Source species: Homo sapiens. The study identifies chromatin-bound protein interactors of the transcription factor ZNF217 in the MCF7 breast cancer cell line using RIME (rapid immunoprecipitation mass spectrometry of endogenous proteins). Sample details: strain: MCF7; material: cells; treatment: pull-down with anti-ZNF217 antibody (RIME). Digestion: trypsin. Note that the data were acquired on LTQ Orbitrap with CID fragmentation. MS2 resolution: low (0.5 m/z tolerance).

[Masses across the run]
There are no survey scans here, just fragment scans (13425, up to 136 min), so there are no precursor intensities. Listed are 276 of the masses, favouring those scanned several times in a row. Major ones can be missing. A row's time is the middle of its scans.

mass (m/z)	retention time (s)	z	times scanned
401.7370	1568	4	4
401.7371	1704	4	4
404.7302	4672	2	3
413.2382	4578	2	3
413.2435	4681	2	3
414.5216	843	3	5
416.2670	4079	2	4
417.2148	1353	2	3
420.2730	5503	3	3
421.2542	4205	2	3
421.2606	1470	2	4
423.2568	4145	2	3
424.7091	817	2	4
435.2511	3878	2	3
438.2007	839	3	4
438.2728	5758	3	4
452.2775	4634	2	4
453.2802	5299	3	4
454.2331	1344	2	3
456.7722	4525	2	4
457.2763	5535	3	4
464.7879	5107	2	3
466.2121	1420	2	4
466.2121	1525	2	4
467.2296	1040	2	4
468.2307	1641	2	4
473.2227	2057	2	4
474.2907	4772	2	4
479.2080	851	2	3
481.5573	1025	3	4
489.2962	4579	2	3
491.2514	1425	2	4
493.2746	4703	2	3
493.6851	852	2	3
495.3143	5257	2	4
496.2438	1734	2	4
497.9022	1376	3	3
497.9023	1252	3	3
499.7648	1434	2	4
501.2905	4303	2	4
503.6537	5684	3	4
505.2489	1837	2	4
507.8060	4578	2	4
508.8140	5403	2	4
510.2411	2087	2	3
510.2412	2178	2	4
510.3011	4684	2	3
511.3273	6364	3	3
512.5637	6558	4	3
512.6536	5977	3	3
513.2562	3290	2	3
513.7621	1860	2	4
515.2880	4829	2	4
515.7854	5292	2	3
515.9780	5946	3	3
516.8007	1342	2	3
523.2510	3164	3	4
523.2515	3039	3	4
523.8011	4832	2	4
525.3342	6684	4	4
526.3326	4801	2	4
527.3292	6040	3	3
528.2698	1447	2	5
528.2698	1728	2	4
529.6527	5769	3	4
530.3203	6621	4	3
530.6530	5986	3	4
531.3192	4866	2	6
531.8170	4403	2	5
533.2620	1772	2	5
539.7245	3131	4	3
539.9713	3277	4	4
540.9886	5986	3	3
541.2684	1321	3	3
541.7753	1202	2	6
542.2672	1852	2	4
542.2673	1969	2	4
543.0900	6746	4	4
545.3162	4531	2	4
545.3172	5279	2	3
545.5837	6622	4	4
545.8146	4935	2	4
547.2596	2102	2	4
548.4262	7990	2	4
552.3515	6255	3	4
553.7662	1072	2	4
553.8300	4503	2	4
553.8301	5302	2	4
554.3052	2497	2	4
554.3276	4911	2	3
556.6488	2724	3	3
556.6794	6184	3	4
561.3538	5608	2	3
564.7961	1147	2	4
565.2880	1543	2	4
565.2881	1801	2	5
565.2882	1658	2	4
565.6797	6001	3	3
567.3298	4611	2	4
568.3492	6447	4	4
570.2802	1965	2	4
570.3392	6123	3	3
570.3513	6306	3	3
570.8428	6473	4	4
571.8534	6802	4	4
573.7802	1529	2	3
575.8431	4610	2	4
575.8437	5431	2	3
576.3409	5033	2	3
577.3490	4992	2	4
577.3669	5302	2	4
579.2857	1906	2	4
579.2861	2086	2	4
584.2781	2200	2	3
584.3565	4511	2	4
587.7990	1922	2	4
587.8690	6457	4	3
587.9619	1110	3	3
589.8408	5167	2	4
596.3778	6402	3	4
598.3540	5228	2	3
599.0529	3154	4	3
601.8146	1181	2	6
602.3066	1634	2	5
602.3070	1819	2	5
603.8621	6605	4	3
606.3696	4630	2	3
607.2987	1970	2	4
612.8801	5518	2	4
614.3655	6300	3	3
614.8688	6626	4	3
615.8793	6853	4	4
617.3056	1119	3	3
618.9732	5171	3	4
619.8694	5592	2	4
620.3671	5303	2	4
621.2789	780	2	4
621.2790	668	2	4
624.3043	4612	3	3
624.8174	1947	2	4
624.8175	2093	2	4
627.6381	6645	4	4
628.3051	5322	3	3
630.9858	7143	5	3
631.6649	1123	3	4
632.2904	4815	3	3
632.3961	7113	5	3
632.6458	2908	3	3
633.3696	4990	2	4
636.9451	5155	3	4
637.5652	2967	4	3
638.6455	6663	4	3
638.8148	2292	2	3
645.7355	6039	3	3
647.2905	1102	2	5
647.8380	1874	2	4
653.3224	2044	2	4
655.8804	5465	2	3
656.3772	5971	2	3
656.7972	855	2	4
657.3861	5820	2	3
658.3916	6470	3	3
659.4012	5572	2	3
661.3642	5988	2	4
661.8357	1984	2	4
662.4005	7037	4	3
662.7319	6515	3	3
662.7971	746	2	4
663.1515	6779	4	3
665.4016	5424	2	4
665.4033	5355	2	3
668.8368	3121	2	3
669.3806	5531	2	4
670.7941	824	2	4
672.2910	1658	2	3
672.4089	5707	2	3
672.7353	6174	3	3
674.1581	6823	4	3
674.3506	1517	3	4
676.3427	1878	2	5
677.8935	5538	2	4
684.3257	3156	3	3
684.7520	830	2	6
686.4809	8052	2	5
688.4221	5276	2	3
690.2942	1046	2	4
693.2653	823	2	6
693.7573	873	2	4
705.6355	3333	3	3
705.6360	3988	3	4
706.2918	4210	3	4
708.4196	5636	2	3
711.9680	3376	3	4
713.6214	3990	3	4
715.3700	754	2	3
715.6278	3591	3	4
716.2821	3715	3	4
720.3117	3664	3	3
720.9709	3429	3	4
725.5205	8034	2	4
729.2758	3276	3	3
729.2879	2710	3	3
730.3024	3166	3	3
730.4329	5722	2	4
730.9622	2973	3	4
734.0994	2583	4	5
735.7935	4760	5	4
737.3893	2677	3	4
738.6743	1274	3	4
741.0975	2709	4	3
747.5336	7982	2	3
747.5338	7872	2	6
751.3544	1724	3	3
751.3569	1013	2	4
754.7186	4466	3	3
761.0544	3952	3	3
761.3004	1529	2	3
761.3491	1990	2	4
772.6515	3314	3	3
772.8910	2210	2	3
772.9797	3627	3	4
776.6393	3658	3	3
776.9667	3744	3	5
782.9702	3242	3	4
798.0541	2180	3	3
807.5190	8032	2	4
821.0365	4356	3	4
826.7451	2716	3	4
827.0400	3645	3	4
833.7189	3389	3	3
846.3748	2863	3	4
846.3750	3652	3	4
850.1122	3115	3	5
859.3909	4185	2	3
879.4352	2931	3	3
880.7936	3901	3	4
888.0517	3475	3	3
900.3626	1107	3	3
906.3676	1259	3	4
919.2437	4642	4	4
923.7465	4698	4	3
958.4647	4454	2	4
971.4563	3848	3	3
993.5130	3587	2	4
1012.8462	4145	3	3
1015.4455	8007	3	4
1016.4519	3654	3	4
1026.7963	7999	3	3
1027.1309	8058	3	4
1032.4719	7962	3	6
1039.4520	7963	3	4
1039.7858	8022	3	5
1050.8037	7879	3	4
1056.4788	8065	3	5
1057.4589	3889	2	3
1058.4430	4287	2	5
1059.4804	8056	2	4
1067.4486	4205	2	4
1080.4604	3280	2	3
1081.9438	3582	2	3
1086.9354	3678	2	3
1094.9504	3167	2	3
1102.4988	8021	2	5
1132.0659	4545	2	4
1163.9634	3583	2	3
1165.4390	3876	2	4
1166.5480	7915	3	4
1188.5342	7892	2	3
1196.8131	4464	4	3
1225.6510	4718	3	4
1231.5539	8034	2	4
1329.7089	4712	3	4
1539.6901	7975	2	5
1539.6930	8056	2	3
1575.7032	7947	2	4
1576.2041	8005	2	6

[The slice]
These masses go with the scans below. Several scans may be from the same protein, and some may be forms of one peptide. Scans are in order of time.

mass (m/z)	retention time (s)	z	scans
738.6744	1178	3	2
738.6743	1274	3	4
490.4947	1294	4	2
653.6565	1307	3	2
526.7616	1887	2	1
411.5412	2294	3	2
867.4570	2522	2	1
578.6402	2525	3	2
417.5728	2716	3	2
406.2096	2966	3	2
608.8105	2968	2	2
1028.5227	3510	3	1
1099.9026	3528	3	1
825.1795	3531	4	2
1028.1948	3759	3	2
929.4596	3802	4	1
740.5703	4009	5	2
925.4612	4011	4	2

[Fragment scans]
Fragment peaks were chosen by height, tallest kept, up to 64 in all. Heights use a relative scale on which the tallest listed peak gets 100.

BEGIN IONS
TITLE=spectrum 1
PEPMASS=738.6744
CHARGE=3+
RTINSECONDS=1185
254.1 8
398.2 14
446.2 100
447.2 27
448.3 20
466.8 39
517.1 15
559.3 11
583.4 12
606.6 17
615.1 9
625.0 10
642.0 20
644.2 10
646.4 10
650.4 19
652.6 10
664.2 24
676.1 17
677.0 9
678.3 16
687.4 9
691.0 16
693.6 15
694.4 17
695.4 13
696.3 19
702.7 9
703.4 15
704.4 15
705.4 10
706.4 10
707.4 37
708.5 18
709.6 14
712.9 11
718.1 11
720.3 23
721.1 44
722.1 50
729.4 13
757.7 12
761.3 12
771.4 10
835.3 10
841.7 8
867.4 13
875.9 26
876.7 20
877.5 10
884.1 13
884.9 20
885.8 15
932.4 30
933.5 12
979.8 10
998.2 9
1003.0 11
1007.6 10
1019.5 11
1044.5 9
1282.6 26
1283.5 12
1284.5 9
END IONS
What each peak is:
y4 446.2
y6 650.4
y7 707.4
y8 835.3
y9 932.4
y9++ 466.8
y10 1019.5
y14++ 718.1
y15++ 761.3
y18++ 884.1
b7 693.6
b10 979.8
b13 1282.6
b13++ 642.0
b18++ 884.9
y4 isotope 447.2
y7 isotope 708.5
b13 isotope 1283.5
Sequence: KTAFGTSSAQTDSPQGGM(+15.99)PSSR
Reliability: 99%
Competing matches: none close
Source protein: Zinc finger protein 217 (ZNF217, O75362)

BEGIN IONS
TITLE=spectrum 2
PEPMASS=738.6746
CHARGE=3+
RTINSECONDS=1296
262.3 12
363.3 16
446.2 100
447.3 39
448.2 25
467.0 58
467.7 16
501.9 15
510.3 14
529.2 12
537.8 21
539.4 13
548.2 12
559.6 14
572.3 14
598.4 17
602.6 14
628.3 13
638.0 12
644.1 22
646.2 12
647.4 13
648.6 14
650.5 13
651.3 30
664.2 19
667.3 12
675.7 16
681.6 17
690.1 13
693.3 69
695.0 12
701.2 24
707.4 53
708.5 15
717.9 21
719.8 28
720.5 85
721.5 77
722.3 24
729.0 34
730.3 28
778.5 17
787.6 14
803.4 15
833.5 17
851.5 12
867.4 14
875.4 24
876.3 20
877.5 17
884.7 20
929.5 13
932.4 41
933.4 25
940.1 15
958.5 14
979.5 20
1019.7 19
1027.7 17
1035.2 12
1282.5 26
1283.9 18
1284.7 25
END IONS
Same precursor as scan 1, but 2 min later. The peaks in common include scan 1's b7, b10, y4, y7, y9, y9++ and y14++.
What each peak is:
y4 446.2
y7 707.4
y9 932.4
y9++ 467.0
y10++ 510.3
y14++ 717.9
b7 693.3
b9 851.5
b10 979.5
b12++ 598.4
b9-H2O 833.5
y4 isotope 447.3
y7 isotope 708.5
Sequence: KTAFGTSSAQTDSPQGGM(+15.99)PSSR
Reliability: 99%
Competing matches: none close
Source protein: Zinc finger protein 217 (ZNF217, O75362)

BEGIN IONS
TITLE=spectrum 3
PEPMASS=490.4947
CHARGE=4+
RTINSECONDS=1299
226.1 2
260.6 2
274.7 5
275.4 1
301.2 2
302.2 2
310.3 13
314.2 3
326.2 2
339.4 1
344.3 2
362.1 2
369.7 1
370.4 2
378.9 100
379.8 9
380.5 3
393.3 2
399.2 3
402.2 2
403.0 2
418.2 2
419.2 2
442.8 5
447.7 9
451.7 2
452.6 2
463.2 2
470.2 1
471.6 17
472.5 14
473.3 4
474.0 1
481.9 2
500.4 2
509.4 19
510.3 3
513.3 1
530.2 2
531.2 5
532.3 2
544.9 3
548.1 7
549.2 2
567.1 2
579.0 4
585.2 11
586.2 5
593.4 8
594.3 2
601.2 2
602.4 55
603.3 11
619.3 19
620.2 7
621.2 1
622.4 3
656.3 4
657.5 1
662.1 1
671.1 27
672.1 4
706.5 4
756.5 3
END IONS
What each peak is:
y5 531.2
y7 756.5
y7++ 378.9
y12++ 622.4
y13++ 671.1
y13+++ 447.7
b3 362.1
b5 548.1
b6 619.3
b6++ 310.3
b10++ 509.4
b11++ 544.9
b12++ 602.4
b6-H2O 601.2
y9++ or y14+++ 471.6
b5 isotope 549.2
b6 isotope 620.2
Sequence: HSHGEAPSVDADPKLPSSK
Reliability: 99%
Competing matches: none close
Source protein: Zinc finger protein 217 (ZNF217, O75362)

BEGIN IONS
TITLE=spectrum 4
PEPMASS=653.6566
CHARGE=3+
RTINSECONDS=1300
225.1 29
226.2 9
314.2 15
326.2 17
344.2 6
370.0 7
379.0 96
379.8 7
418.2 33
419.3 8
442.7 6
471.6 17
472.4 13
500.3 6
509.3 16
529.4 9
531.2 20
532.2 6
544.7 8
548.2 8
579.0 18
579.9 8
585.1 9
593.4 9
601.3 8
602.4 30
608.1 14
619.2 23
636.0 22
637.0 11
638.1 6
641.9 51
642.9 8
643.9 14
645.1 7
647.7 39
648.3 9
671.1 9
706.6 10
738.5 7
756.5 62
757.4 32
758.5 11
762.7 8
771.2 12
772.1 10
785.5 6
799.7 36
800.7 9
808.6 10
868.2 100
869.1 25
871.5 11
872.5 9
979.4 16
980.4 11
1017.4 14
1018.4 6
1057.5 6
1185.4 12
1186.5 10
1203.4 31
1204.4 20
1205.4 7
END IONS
The same neutral mass as scan 3, in a different charge state and at about the same time. The peaks in common include scan 3's b6, b10++, b11++, b12++, y5, y7, y7++ and y13++.
What each peak is:
y4 418.2
y5 531.2
y7 756.5
y7++ 379.0
y8 871.5
y10 1057.5
y10++ 529.4
y13++ 671.1
y14++ 706.6
y16++ 799.7
y17++ 868.2
y18+++ 608.1
b2 225.1
b5 548.2
b6 619.2
b10 1017.4
b10++ 509.3
b11++ 544.7
b12 1203.4
b12++ 602.4
y7-H2O 738.5
b3-H2O 344.2
b9-H2O++ 442.7
b10-H2O++ 500.3
b12-H2O 1185.4
b12-H2O++ 593.4
b13-H2O++ 641.9
y9++ or y14+++ 471.6
y11++ or y17+++ 579.0
b15++ or y15++ 771.2
precursor-H2O+++ 647.7
y5 isotope 532.2
y7 isotope 757.4
b10 isotope 1018.4
b12-H2O isotope 1186.5
b12 isotope 1204.4
Sequence: HSHGEAPSVDADPKLPSSK
Reliability: 99%
Competing matches: none close
Source protein: Zinc finger protein 217 (ZNF217, O75362)

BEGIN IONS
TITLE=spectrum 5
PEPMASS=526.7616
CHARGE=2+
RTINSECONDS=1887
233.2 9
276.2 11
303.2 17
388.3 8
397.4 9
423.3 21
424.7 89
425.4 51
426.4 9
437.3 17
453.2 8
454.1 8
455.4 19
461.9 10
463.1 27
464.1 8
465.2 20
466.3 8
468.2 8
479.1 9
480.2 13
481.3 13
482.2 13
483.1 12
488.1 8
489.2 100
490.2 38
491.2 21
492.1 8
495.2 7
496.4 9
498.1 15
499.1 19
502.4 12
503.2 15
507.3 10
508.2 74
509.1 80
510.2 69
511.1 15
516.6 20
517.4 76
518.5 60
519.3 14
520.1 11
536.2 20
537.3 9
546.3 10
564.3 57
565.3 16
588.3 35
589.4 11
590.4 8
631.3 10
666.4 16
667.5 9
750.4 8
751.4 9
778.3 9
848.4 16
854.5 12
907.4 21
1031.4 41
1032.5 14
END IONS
What each peak is:
y2 303.2
y4 489.2
y5 588.3
y6 751.4
y7 848.4
y7++ 424.7
y8++ 453.2
b4 465.2
b5 564.3
b7 750.4
b5-H2O 546.3
precursor-H2O++ 517.4
b4 isotope 466.3
y4 isotope 490.2
b5 isotope 565.3
y5 isotope 589.4
Sequence: FGPYVGEQR
Reliability: 99%
Competing matches: none close
Source protein: Histone-lysine N-methyltransferase MECOM (MECOM, Q03112)

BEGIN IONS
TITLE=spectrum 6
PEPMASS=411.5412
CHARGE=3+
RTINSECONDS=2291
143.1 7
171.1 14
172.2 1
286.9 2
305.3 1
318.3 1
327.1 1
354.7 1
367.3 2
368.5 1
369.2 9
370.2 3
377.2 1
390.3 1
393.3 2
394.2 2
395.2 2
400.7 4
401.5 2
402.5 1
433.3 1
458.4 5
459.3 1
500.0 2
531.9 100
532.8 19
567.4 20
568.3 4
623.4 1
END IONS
What each peak is:
y4++ 286.9
y6++ 400.7
y7++ 458.4
y8++ 531.9
y9++ 567.4
b2 171.1
a2 143.1
Sequence: VAFDVEIHM(+15.99)R
Reliability: 98%
Competing matches: none close
Source protein: Zinc finger protein 217 (ZNF217, O75362)

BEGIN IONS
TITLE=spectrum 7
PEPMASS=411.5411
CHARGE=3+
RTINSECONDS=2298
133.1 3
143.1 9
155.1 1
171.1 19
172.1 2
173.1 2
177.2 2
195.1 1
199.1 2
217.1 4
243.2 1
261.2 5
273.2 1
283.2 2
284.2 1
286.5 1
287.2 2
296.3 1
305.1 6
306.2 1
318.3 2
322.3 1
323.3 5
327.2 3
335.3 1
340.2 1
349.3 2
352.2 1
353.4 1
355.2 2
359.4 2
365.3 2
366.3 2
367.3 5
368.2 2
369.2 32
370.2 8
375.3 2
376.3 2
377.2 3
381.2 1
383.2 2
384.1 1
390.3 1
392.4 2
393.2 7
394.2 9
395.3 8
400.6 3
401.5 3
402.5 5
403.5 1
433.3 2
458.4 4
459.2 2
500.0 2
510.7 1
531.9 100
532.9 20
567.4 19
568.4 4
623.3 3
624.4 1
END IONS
The same precursor as scan 6 and at about the same time. The peaks in common include that scan's b2, y7++, y8++ and y9++.
What each peak is:
y7++ 458.4
y8++ 531.9
y9++ 567.4
b2 171.1
b4 433.3
y2-NH3 305.1
a2 143.1
Sequence: VAFDVEIHM(+15.99)R
Reliability: 98%
Competing matches: none close
Source protein: Zinc finger protein 217 (ZNF217, O75362)

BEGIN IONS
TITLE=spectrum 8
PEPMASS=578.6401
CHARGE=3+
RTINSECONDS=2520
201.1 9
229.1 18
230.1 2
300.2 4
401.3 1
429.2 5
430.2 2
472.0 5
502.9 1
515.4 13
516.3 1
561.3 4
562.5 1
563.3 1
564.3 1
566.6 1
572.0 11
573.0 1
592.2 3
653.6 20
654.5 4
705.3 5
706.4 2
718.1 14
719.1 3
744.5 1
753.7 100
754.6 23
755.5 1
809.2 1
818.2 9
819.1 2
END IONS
What each peak is:
y8++ 472.0
y9++ 515.4
y10++ 572.0
y11++ 653.6
y12++ 718.1
y13++ 753.7
y14++ 818.2
b2 229.1
b3 300.2
b4 429.2
b5 592.2
b6 705.3
a2 201.1
b4 isotope 430.2
b6 isotope 706.4
Sequence: VEAEYLSPLDKSQVR
Reliability: 99%
Competing matches: none close
Source protein: Zinc finger protein 217 (ZNF217, O75362)

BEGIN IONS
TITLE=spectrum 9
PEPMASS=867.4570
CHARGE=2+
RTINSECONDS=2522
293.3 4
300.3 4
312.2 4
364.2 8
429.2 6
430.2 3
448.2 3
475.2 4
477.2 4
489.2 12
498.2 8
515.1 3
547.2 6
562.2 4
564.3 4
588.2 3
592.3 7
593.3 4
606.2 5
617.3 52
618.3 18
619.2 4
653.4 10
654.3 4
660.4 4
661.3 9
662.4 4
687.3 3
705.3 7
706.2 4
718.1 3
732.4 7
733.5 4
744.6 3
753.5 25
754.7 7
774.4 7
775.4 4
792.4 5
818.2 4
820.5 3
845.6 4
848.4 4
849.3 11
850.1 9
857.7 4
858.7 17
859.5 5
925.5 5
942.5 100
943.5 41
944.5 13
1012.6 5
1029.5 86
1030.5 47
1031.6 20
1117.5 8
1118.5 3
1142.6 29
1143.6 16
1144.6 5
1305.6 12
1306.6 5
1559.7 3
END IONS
Same neutral mass as scan 8, in a different charge state and at about the same time. Shared peaks include that scan's b3, b4, b5, b6, y11++ and y13++.
What each peak is:
y4 489.2
y5 617.3
y6 732.4
y7 845.6
y8 942.5
y9 1029.5
y10 1142.6
y11 1305.6
y11++ 653.4
y13++ 753.5
b3 300.3
b4 429.2
b5 592.3
b6 705.3
b7 792.4
b10 1117.5
b14 1559.7
y8-NH3 925.5
y9-NH3 1012.6
b6-H2O 687.3
b7-H2O 774.4
a5 564.3
precursor-H2O++ 858.7
y5 isotope 618.3
b6 isotope 706.2
y6 isotope 733.5
y8 isotope 943.5
y9 isotope 1030.5
b10 isotope 1118.5
y10 isotope 1143.6
y11 isotope 1306.6
Sequence: VEAEYLSPLDKSQVR
Reliability: 99%
Competing matches: none close
Source protein: Zinc finger protein 217 (ZNF217, O75362)

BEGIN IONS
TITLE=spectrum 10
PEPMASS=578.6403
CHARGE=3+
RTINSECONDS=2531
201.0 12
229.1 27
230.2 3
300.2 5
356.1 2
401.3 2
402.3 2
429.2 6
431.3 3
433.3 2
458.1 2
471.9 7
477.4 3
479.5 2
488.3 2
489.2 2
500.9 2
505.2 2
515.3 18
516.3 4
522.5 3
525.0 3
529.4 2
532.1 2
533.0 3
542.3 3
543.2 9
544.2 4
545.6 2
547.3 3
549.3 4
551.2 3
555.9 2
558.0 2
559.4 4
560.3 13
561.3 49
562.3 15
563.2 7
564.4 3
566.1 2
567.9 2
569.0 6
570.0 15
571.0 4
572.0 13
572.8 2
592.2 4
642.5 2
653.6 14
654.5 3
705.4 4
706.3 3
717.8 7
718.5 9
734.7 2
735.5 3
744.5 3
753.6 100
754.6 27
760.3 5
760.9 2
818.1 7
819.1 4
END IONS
The same neutral mass as scan 9, in a different charge state and at about the same time. Shared peaks include that scan's b3, b4, b5, b6, y11++ and y13++.
What each peak is:
y3 402.3
y9++ 515.3
y10++ 572.0
y11++ 653.6
y13++ 753.6
b2 229.1
b3 300.2
b4 429.2
b5 592.2
b6 705.4
a2 201.0
Sequence: VEAEYLSPLDKSQVR
Reliability: 99%
Competing matches: none close
Source protein: Zinc finger protein 217 (ZNF217, O75362)

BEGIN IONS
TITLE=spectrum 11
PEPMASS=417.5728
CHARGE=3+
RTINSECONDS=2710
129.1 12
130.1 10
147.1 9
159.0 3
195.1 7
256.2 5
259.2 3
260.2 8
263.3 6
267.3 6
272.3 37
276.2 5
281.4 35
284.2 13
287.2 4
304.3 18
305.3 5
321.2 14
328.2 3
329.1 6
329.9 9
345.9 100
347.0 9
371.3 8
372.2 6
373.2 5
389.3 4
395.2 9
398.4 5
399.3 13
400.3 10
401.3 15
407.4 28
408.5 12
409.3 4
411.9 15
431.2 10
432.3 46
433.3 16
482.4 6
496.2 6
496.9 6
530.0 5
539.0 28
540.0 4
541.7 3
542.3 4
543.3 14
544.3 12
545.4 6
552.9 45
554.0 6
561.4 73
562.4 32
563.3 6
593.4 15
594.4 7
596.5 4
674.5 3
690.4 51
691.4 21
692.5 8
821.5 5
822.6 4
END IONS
What each peak is:
y1 147.1
y2 260.2
y3 407.4
y4 593.4
y5 690.4
y5++ 345.9
b2 304.3
b3 432.3
b4 561.4
b4++ 281.4
b5++ 329.9
b8++ 552.9
y6-H2O++ 401.3
y8-H2O++ 539.0
b2-NH3 287.2
b4-H2O 543.3
b4-H2O++ 272.3
a2 276.2
a1 or y1-H2O 129.1
precursor-H2O+++ 411.9
b3 isotope 433.3
b4 isotope 562.4
y4 isotope 594.4
y5 isotope 691.4
Sequence: RFKEPWFLK
Reliability: 99%
Competing matches: none close
Source protein: Zinc finger protein 217 (ZNF217, O75362) (or a close relative)

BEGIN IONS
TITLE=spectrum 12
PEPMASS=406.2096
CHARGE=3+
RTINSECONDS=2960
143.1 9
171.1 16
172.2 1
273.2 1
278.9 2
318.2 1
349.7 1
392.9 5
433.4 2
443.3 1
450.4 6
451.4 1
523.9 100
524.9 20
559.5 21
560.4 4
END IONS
Relative to scan 7, the neutral mass is about 15.99 Da lighter. The peaks in common include that scan's b2 and b4. Shifted by that mass, divided by the ion's charge: scan 7's y7++ to 450.4, y8++ to 523.9, y9++ to 559.5.
What each peak is:
y4++ 278.9
y6++ 392.9
y7++ 450.4
y8++ 523.9
y9++ 559.5
b2 171.1
b3 318.2
b4 433.4
a2 143.1
Sequence: VAFDVEIHMR
Reliability: 99%
Competing matches: none close
Source protein: Zinc finger protein 217 (ZNF217, O75362)

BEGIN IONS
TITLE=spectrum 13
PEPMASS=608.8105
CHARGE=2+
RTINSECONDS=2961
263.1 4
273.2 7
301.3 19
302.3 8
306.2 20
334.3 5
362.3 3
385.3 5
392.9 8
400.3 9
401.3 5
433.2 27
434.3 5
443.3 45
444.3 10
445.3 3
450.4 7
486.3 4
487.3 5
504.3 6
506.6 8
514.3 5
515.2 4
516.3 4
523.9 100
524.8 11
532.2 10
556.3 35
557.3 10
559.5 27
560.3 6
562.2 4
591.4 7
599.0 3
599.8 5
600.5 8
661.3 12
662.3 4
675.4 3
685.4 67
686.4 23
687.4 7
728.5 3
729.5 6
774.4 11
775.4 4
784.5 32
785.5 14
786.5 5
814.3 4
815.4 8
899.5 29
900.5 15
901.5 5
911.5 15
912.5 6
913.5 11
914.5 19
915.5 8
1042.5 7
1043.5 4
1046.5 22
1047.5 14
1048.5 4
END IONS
Same neutral mass as scan 12, at another charge and at about the same time. The peaks in common include scan 12's b4, y7++, y8++ and y9++.
What each peak is:
y2 306.2
y3 443.3
y4 556.3
y5 685.4
y6 784.5
y7 899.5
y7++ 450.4
y8 1046.5
y8++ 523.9
y9++ 559.5
b4 433.2
b5 532.2
b6 661.3
b7 774.4
b8 911.5
b9 1042.5
b5-H2O 514.3
a5 504.3
b4 isotope 434.3
y3 isotope 444.3
y4 isotope 557.3
b6 isotope 662.3
y5 isotope 686.4
b7 isotope 775.4
y6 isotope 785.5
y7 isotope 900.5
b8 isotope 912.5
b9 isotope 1043.5
y8 isotope 1047.5
Sequence: VAFDVEIHMR
Reliability: 99%
Competing matches: none close
Source protein: Zinc finger protein 217 (ZNF217, O75362)

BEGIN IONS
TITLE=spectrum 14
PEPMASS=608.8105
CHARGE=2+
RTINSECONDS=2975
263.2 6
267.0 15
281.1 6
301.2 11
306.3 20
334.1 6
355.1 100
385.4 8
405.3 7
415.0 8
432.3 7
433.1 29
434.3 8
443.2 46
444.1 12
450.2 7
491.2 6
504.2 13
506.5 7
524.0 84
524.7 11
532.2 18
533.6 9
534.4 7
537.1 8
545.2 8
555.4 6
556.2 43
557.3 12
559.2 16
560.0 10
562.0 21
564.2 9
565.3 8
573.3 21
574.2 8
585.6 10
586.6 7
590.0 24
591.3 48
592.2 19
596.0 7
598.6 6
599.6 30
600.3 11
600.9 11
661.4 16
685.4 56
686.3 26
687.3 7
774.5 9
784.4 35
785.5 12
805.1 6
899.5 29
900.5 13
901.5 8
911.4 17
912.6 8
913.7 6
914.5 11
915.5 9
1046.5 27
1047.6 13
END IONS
Same precursor as scan 13 and at about the same time. Shared peaks include that scan's y4, y5, y6, y7, y7++, y8, y8++ and y9++.
What each peak is:
y2 306.3
y3 443.2
y4 556.2
y5 685.4
y6 784.4
y7 899.5
y7++ 450.2
y8 1046.5
y8++ 524.0
y9++ 559.2
b4 433.1
b5 532.2
b6 661.4
b7 774.5
b8 911.4
a4 405.3
precursor-H2O++ 599.6
b4 isotope 434.3
y3 isotope 444.1
y4 isotope 557.3
y5 isotope 686.3
y6 isotope 785.5
y7 isotope 900.5
b8 isotope 912.6
y8 isotope 1047.6
Sequence: VAFDVEIHMR
Reliability: 99%
Competing matches: none close
Source protein: Zinc finger protein 217 (ZNF217, O75362)

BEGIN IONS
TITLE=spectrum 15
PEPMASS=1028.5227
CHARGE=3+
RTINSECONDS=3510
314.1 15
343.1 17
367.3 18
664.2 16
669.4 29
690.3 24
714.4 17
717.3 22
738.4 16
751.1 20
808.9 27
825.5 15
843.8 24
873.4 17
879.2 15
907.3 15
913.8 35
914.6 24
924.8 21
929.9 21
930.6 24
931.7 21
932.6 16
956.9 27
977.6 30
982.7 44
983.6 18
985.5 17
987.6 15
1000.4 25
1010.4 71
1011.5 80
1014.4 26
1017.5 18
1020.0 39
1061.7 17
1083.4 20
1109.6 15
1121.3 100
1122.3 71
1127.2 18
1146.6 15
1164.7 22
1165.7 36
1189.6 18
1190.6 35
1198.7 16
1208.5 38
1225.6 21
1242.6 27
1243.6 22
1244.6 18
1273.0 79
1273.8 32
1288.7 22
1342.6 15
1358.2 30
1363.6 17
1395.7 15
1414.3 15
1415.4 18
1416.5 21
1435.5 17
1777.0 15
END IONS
What each peak is:
y11 1189.6
y12 1288.7
y13 1416.5
y17++ 929.9
y21++ 1121.3
y22++ 1164.7
y23++ 1208.5
y24++ 1273.0
y26++ 1358.2
b6 669.4
b10 1011.5
b12 1225.6
y18-H2O++ 977.6
b7-H2O 738.4
b8-H2O or b16-H2O++ 825.5
Sequence: LQQGLESSPATIN(+0.98)EVVQVHAAESISSPYK
Reliability: 70%
Competing matches: LQQGLESSPATINEVVQ(+0.98)VHAAESISSPYK (15%); another sequence or form (15%)
Source protein: Zinc finger protein 217 (ZNF217, O75362)

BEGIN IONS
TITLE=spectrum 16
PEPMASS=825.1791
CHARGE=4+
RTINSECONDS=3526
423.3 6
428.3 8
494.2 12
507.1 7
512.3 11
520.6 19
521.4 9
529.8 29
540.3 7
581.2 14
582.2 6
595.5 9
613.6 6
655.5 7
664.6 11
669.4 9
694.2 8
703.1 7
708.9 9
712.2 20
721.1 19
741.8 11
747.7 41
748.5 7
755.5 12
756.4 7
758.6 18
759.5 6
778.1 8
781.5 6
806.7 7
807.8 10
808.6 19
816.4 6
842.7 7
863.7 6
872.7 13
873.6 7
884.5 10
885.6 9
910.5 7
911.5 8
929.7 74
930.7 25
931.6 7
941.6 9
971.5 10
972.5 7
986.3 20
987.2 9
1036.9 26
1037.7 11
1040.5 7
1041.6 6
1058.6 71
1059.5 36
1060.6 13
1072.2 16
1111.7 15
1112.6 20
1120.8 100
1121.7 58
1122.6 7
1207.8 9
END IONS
What each peak is:
y4 494.2
y5 581.2
y6 694.2
y7 781.5
y8 910.5
y11++ 595.5
y13++ 708.9
y14++ 758.6
y16++ 872.7
y17++ 929.7
y18++ 986.3
y19++ 1036.9
y20++ 1072.2
y21++ 1120.8
y21+++ 747.7
y23++ 1207.8
b7 755.5
b8 884.5
b9 971.5
b10 1058.6
b10++ 529.8
b13++ 664.6
b14++ 721.1
b15++ 778.1
b18++ 941.6
y21-H2O++ 1111.7
b10-H2O 1040.5
y5 isotope 582.2
b7 isotope 756.4
b9 isotope 972.5
b10 isotope 1059.5
Sequence: SKLQQGLESSPATINEVVQVHAAESISSPYK
Reliability: 99%
Competing matches: none close
Source protein: Zinc finger protein 217 (ZNF217, O75362)

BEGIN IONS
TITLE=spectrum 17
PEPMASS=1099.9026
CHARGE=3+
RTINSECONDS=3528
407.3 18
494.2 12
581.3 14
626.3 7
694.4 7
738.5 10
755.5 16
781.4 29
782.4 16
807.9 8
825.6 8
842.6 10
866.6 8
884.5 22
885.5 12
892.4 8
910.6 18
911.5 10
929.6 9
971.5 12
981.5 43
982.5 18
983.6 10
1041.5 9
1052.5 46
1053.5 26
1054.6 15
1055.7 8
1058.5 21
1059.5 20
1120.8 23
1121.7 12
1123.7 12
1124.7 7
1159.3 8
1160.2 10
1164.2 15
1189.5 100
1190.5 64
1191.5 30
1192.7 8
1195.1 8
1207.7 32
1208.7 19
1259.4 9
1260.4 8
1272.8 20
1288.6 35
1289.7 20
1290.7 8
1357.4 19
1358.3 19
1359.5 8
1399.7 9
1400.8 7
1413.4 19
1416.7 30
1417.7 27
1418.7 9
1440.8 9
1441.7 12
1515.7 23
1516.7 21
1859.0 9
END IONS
Same neutral mass as scan 16, in a different charge state and at about the same time. The peaks in common include scan 16's y4, y5, y6, y7, y8, y17++, y21++ and y23++.
What each peak is:
y3 407.3
y4 494.2
y5 581.3
y6 694.4
y7 781.4
y8 910.6
y9 981.5
y10 1052.5
y11 1189.5
y12 1288.6
y13 1416.7
y14 1515.7
y15++ 807.9
y17++ 929.6
y21++ 1120.8
y22++ 1164.2
y23++ 1207.7
y26++ 1357.4
b7 755.5
b8 884.5
b9 971.5
b10 1058.5
b14 1440.8
b16++ 842.6
b21++ 1123.7
b22++ 1159.3
b23++ 1195.1
b24++ 1259.4
y13-NH3 1399.7
b7-NH3 738.5
b10-NH3 1041.5
y8-H2O or b17++ 892.4
y7 isotope 782.4
b8 isotope 885.5
y8 isotope 911.5
y9 isotope 982.5
y10 isotope 1053.5
y11 isotope 1190.5
y12 isotope 1289.7
y13-NH3 isotope 1400.8
y13 isotope 1417.7
y14 isotope 1516.7
Sequence: SKLQQGLESSPATINEVVQVHAAESISSPYK
Reliability: 99%
Competing matches: none close
Source protein: Zinc finger protein 217 (ZNF217, O75362)

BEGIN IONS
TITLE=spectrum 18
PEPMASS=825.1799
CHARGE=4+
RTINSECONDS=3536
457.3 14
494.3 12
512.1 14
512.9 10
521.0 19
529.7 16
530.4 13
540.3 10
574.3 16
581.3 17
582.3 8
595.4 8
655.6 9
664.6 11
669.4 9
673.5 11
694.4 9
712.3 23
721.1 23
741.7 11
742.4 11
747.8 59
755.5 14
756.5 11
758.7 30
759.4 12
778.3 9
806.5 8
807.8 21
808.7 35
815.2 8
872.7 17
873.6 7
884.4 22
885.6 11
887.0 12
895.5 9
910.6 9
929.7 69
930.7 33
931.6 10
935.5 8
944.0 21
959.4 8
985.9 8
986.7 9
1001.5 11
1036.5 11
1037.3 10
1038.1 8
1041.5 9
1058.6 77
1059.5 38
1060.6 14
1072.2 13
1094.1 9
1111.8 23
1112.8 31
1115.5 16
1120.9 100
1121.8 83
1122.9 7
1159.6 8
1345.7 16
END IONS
Same precursor as scan 16 and at about the same time. The peaks in common include that scan's y14++, y16++, y17++, y18++, y19++, y20++, y21++ and y21+++.
What each peak is:
y4 494.3
y5 581.3
y6 694.4
y8 910.6
y11++ 595.4
y14++ 758.7
y16++ 872.7
y17++ 929.7
y18++ 985.9
y19++ 1036.5
y20++ 1072.2
y21++ 1120.9
y21+++ 747.8
b4 457.3
b7 755.5
b8 884.4
b10 1058.6
b10++ 529.7
b13++ 664.6
b14++ 721.1
b15++ 778.3
b10-NH3 1041.5
y5 isotope 582.3
b8 isotope 885.6
b10 isotope 1059.5
Sequence: SKLQQGLESSPATINEVVQVHAAESISSPYK
Reliability: 99%
Competing matches: none close
Source protein: Zinc finger protein 217 (ZNF217, O75362)

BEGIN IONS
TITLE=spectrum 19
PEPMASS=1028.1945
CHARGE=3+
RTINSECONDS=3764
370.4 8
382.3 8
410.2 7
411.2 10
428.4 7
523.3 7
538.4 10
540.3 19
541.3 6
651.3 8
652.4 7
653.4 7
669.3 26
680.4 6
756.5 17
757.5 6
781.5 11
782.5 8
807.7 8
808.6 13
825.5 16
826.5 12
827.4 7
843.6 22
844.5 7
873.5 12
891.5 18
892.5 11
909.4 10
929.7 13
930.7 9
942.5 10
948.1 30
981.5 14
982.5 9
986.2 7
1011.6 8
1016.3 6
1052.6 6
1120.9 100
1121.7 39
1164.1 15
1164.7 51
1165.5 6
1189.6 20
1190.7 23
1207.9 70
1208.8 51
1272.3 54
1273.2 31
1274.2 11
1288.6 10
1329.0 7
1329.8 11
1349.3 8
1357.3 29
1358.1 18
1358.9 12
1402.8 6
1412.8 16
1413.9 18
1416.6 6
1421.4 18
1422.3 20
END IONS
Against scan 17, the neutral mass is about 215.12 Da lighter. The peaks in common include scan 17's y11, y12, y13, y17++, y21++, y22++, y23++ and y26++. Moved by the same mass, divided by the ion's charge: scan 17's b7 to 540.3 (b5 here), b8 to 669.3 (b6 here), b9 to 756.5 (b7 here), b10 to 843.6 (b8 here), b21++ to 1016.3 (b19++ here).
What each peak is:
y7 781.5
y9 981.5
y10 1052.6
y11 1189.6
y12 1288.6
y13 1416.6
y17++ 929.7
y18++ 986.2
y21++ 1120.9
y22++ 1164.1
y23++ 1207.9
y24++ 1272.3
y25++ 1329.0
y26++ 1357.3
y27++ 1421.4
b3 370.4
b5 540.3
b6 669.3
b7 756.5
b8 843.6
b10 1011.6
b19++ 1016.3
b4-NH3 410.2
b5-NH3 523.3
b26-H2O++ 1329.8
b5 isotope 541.3
b7 isotope 757.5
b8 isotope 844.5
y9 isotope 982.5
Sequence: LQQGLESSPATINEVVQVHAAESISSPYK
Reliability: 99%
Competing matches: none close
Source protein: Zinc finger protein 217 (ZNF217, O75362)

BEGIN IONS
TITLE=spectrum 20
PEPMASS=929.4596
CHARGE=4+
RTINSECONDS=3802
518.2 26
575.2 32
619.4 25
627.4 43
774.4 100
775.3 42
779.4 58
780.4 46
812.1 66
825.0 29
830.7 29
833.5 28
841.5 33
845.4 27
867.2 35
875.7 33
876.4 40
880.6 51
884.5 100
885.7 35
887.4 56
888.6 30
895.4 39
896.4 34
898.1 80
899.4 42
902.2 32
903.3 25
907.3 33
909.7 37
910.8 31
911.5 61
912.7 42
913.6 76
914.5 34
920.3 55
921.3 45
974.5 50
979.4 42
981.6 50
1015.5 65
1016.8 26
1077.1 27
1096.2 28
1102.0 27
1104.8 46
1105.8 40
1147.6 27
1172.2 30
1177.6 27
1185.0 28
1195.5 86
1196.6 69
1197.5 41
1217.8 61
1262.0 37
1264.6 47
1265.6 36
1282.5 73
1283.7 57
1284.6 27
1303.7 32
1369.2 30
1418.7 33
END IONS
What each peak is:
y5 627.4
y6 774.4
y7 887.4
y8 1015.5
y19++ 1104.8
b12 1195.5
b13 1282.5
b9-H2O 833.5
b12-H2O 1177.6
b13-H2O 1264.6
b10 or y26+++ 979.4
y6 isotope 775.3
y7 isotope 888.6
b12 isotope 1196.6
b13-H2O isotope 1265.6
b13 isotope 1283.7
Sequence: KTAFGTSSAQTDSPQGGM(+15.99)PSSREDFLQLFNLRPK
Reliability: 85%
Competing matches: another sequence or form (15%)
Source protein: Zinc finger protein 217 (ZNF217, O75362)

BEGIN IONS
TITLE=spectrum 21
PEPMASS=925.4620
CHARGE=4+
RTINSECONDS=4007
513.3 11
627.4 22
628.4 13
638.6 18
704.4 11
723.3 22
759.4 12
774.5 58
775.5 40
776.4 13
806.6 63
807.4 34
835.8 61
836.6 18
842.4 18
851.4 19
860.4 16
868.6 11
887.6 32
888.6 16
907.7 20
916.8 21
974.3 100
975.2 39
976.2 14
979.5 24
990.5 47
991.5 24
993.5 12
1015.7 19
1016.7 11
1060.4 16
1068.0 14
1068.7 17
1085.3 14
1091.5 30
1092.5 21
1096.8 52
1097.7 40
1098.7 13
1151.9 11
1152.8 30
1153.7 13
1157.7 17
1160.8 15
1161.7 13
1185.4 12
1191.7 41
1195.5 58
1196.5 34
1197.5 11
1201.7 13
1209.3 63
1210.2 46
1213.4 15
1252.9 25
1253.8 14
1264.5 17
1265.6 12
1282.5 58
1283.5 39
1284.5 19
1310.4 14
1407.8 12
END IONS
Compared with scan 20, the neutral mass is about 15.99 Da lighter. The peaks in common include scan 20's b12, b13, y5, y6, y7 and y8. Shifted by that mass, divided by the ion's charge: scan 20's y19++ to 1096.8.
What each peak is:
y4 513.3
y5 627.4
y6 774.5
y7 887.6
y8 1015.7
y10++ 638.6
y18++ 1068.0
y19++ 1096.8
y20++ 1160.8
y21++ 1209.3
y21+++ 806.6
y22++ 1252.9
y22+++ 835.8
y23++ 1310.4
b9 851.4
b10 979.5
b12 1195.5
b13 1282.5
y16++ or y26+++ 974.3
y7 isotope 888.6
y8 isotope 1016.7
b12 isotope 1196.5
b13 isotope 1283.5
Sequence: KTAFGTSSAQTDSPQGGMPSSREDFLQLFNLRPK
Reliability: 99%
Competing matches: none close
Source protein: Zinc finger protein 217 (ZNF217, O75362)

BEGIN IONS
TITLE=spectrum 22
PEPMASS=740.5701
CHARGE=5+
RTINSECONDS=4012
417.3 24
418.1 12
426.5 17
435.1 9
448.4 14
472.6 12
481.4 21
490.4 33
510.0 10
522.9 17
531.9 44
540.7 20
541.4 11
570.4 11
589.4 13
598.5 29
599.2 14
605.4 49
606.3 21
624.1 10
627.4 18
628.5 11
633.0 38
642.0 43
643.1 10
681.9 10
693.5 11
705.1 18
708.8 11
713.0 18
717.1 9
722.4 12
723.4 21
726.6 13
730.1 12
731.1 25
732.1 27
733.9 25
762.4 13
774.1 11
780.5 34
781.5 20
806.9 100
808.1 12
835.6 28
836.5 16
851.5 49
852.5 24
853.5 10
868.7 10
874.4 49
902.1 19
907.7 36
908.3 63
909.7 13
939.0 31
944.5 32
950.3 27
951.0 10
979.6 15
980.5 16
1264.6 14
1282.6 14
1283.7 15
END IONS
Same neutral mass as scan 21, in a different charge state and at about the same time. Shared peaks include that scan's b9, b10, b13, y5 and y21+++.
What each peak is:
y5 627.4
y21+++ 806.9
y24+++ 907.7
y25+++ 950.3
b4 448.4
b8 780.5
b9 851.5
b9++ 426.5
b10 979.6
b10++ 490.4
b12++ 598.5
b13 1282.6
b13++ 642.0
b8-H2O 762.4
b13-H2O 1264.6
b6-NH3 or b12-H2O++ 589.4
b7 or y17+++ 693.5
b8 isotope 781.5
b9 isotope 852.5
Sequence: KTAFGTSSAQTDSPQGGMPSSREDFLQLFNLRPK
Reliability: 90%
Competing matches: none close
Source protein: Zinc finger protein 217 (ZNF217, O75362)

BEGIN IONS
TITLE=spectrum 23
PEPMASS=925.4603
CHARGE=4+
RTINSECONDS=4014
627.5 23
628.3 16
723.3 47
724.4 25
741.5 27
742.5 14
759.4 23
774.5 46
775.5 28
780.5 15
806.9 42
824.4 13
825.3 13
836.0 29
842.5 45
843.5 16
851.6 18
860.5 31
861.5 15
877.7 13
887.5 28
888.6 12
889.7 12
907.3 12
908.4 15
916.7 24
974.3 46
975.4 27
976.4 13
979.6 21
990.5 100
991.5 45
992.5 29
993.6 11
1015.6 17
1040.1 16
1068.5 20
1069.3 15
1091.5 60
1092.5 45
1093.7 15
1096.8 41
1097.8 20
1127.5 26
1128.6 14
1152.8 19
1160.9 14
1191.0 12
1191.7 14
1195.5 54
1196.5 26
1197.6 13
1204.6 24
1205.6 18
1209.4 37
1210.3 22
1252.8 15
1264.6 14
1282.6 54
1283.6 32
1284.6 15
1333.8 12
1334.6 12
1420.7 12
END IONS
Same neutral mass as scan 22, in a different charge state and at about the same time. Recurring here: scan 22's b8, b9, b10, b13 and y5.
What each peak is:
y5 627.5
y6 774.5
y7 887.5
y8 1015.6
y19++ 1096.8
y20++ 1160.9
y21++ 1209.4
y22++ 1252.8
b8 780.5
b9 851.6
b10 979.6
b12 1195.5
b13 1282.6
b13-H2O 1264.6
b26-H2O++ 1333.8
y6 isotope 775.5
y7 isotope 888.6
b12 isotope 1196.5
b13 isotope 1283.6
Sequence: KTAFGTSSAQTDSPQGGMPSSREDFLQLFNLRPK
Reliability: 90%
Competing matches: none close
Source protein: Zinc finger protein 217 (ZNF217, O75362)

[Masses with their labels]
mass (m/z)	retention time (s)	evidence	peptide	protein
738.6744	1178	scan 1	KTAFGTSSAQTDSPQGGM(+15.99)PSSR	ZNF217
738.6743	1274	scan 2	KTAFGTSSAQTDSPQGGM(+15.99)PSSR	ZNF217
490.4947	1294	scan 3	HSHGEAPSVDADPKLPSSK	ZNF217
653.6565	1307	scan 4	HSHGEAPSVDADPKLPSSK	ZNF217
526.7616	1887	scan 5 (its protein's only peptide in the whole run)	FGPYVGEQR	MECOM (rests on one peptide)
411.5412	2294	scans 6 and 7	VAFDVEIHM(+15.99)R	ZNF217
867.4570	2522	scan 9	VEAEYLSPLDKSQVR	ZNF217
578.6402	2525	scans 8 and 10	VEAEYLSPLDKSQVR	ZNF217
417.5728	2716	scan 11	RFKEPWFLK	ZNF217 (or a close relative)
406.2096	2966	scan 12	VAFDVEIHMR	ZNF217
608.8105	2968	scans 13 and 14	VAFDVEIHMR	ZNF217
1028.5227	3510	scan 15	LQQGLESSPATIN(+0.98)EVVQVHAAESISSPYK (site uncertain)	ZNF217
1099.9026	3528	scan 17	SKLQQGLESSPATINEVVQVHAAESISSPYK	ZNF217
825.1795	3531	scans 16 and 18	SKLQQGLESSPATINEVVQVHAAESISSPYK	ZNF217
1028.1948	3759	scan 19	LQQGLESSPATINEVVQVHAAESISSPYK	ZNF217
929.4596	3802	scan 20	KTAFGTSSAQTDSPQGGM(+15.99)PSSREDFLQLFNLRPK	ZNF217
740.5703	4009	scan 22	KTAFGTSSAQTDSPQGGMPSSREDFLQLFNLRPK	ZNF217
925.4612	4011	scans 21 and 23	KTAFGTSSAQTDSPQGGMPSSREDFLQLFNLRPK	ZNF217

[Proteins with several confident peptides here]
- Scans 1, 2, 3, 4, 6, 7, 8, 9, 10, 11, 12, 13, 14, 15, 16, 17, 18, 19, 20, 21, 22 and 23: 8 peptides of Zinc finger protein 217 (ZNF217, O75362). These scans cover residues 100-114, 139-148, 164-172, 186-216, 241-274 and 353-371 of its 1048 residues. 1 of the peptides could also come from a close relative.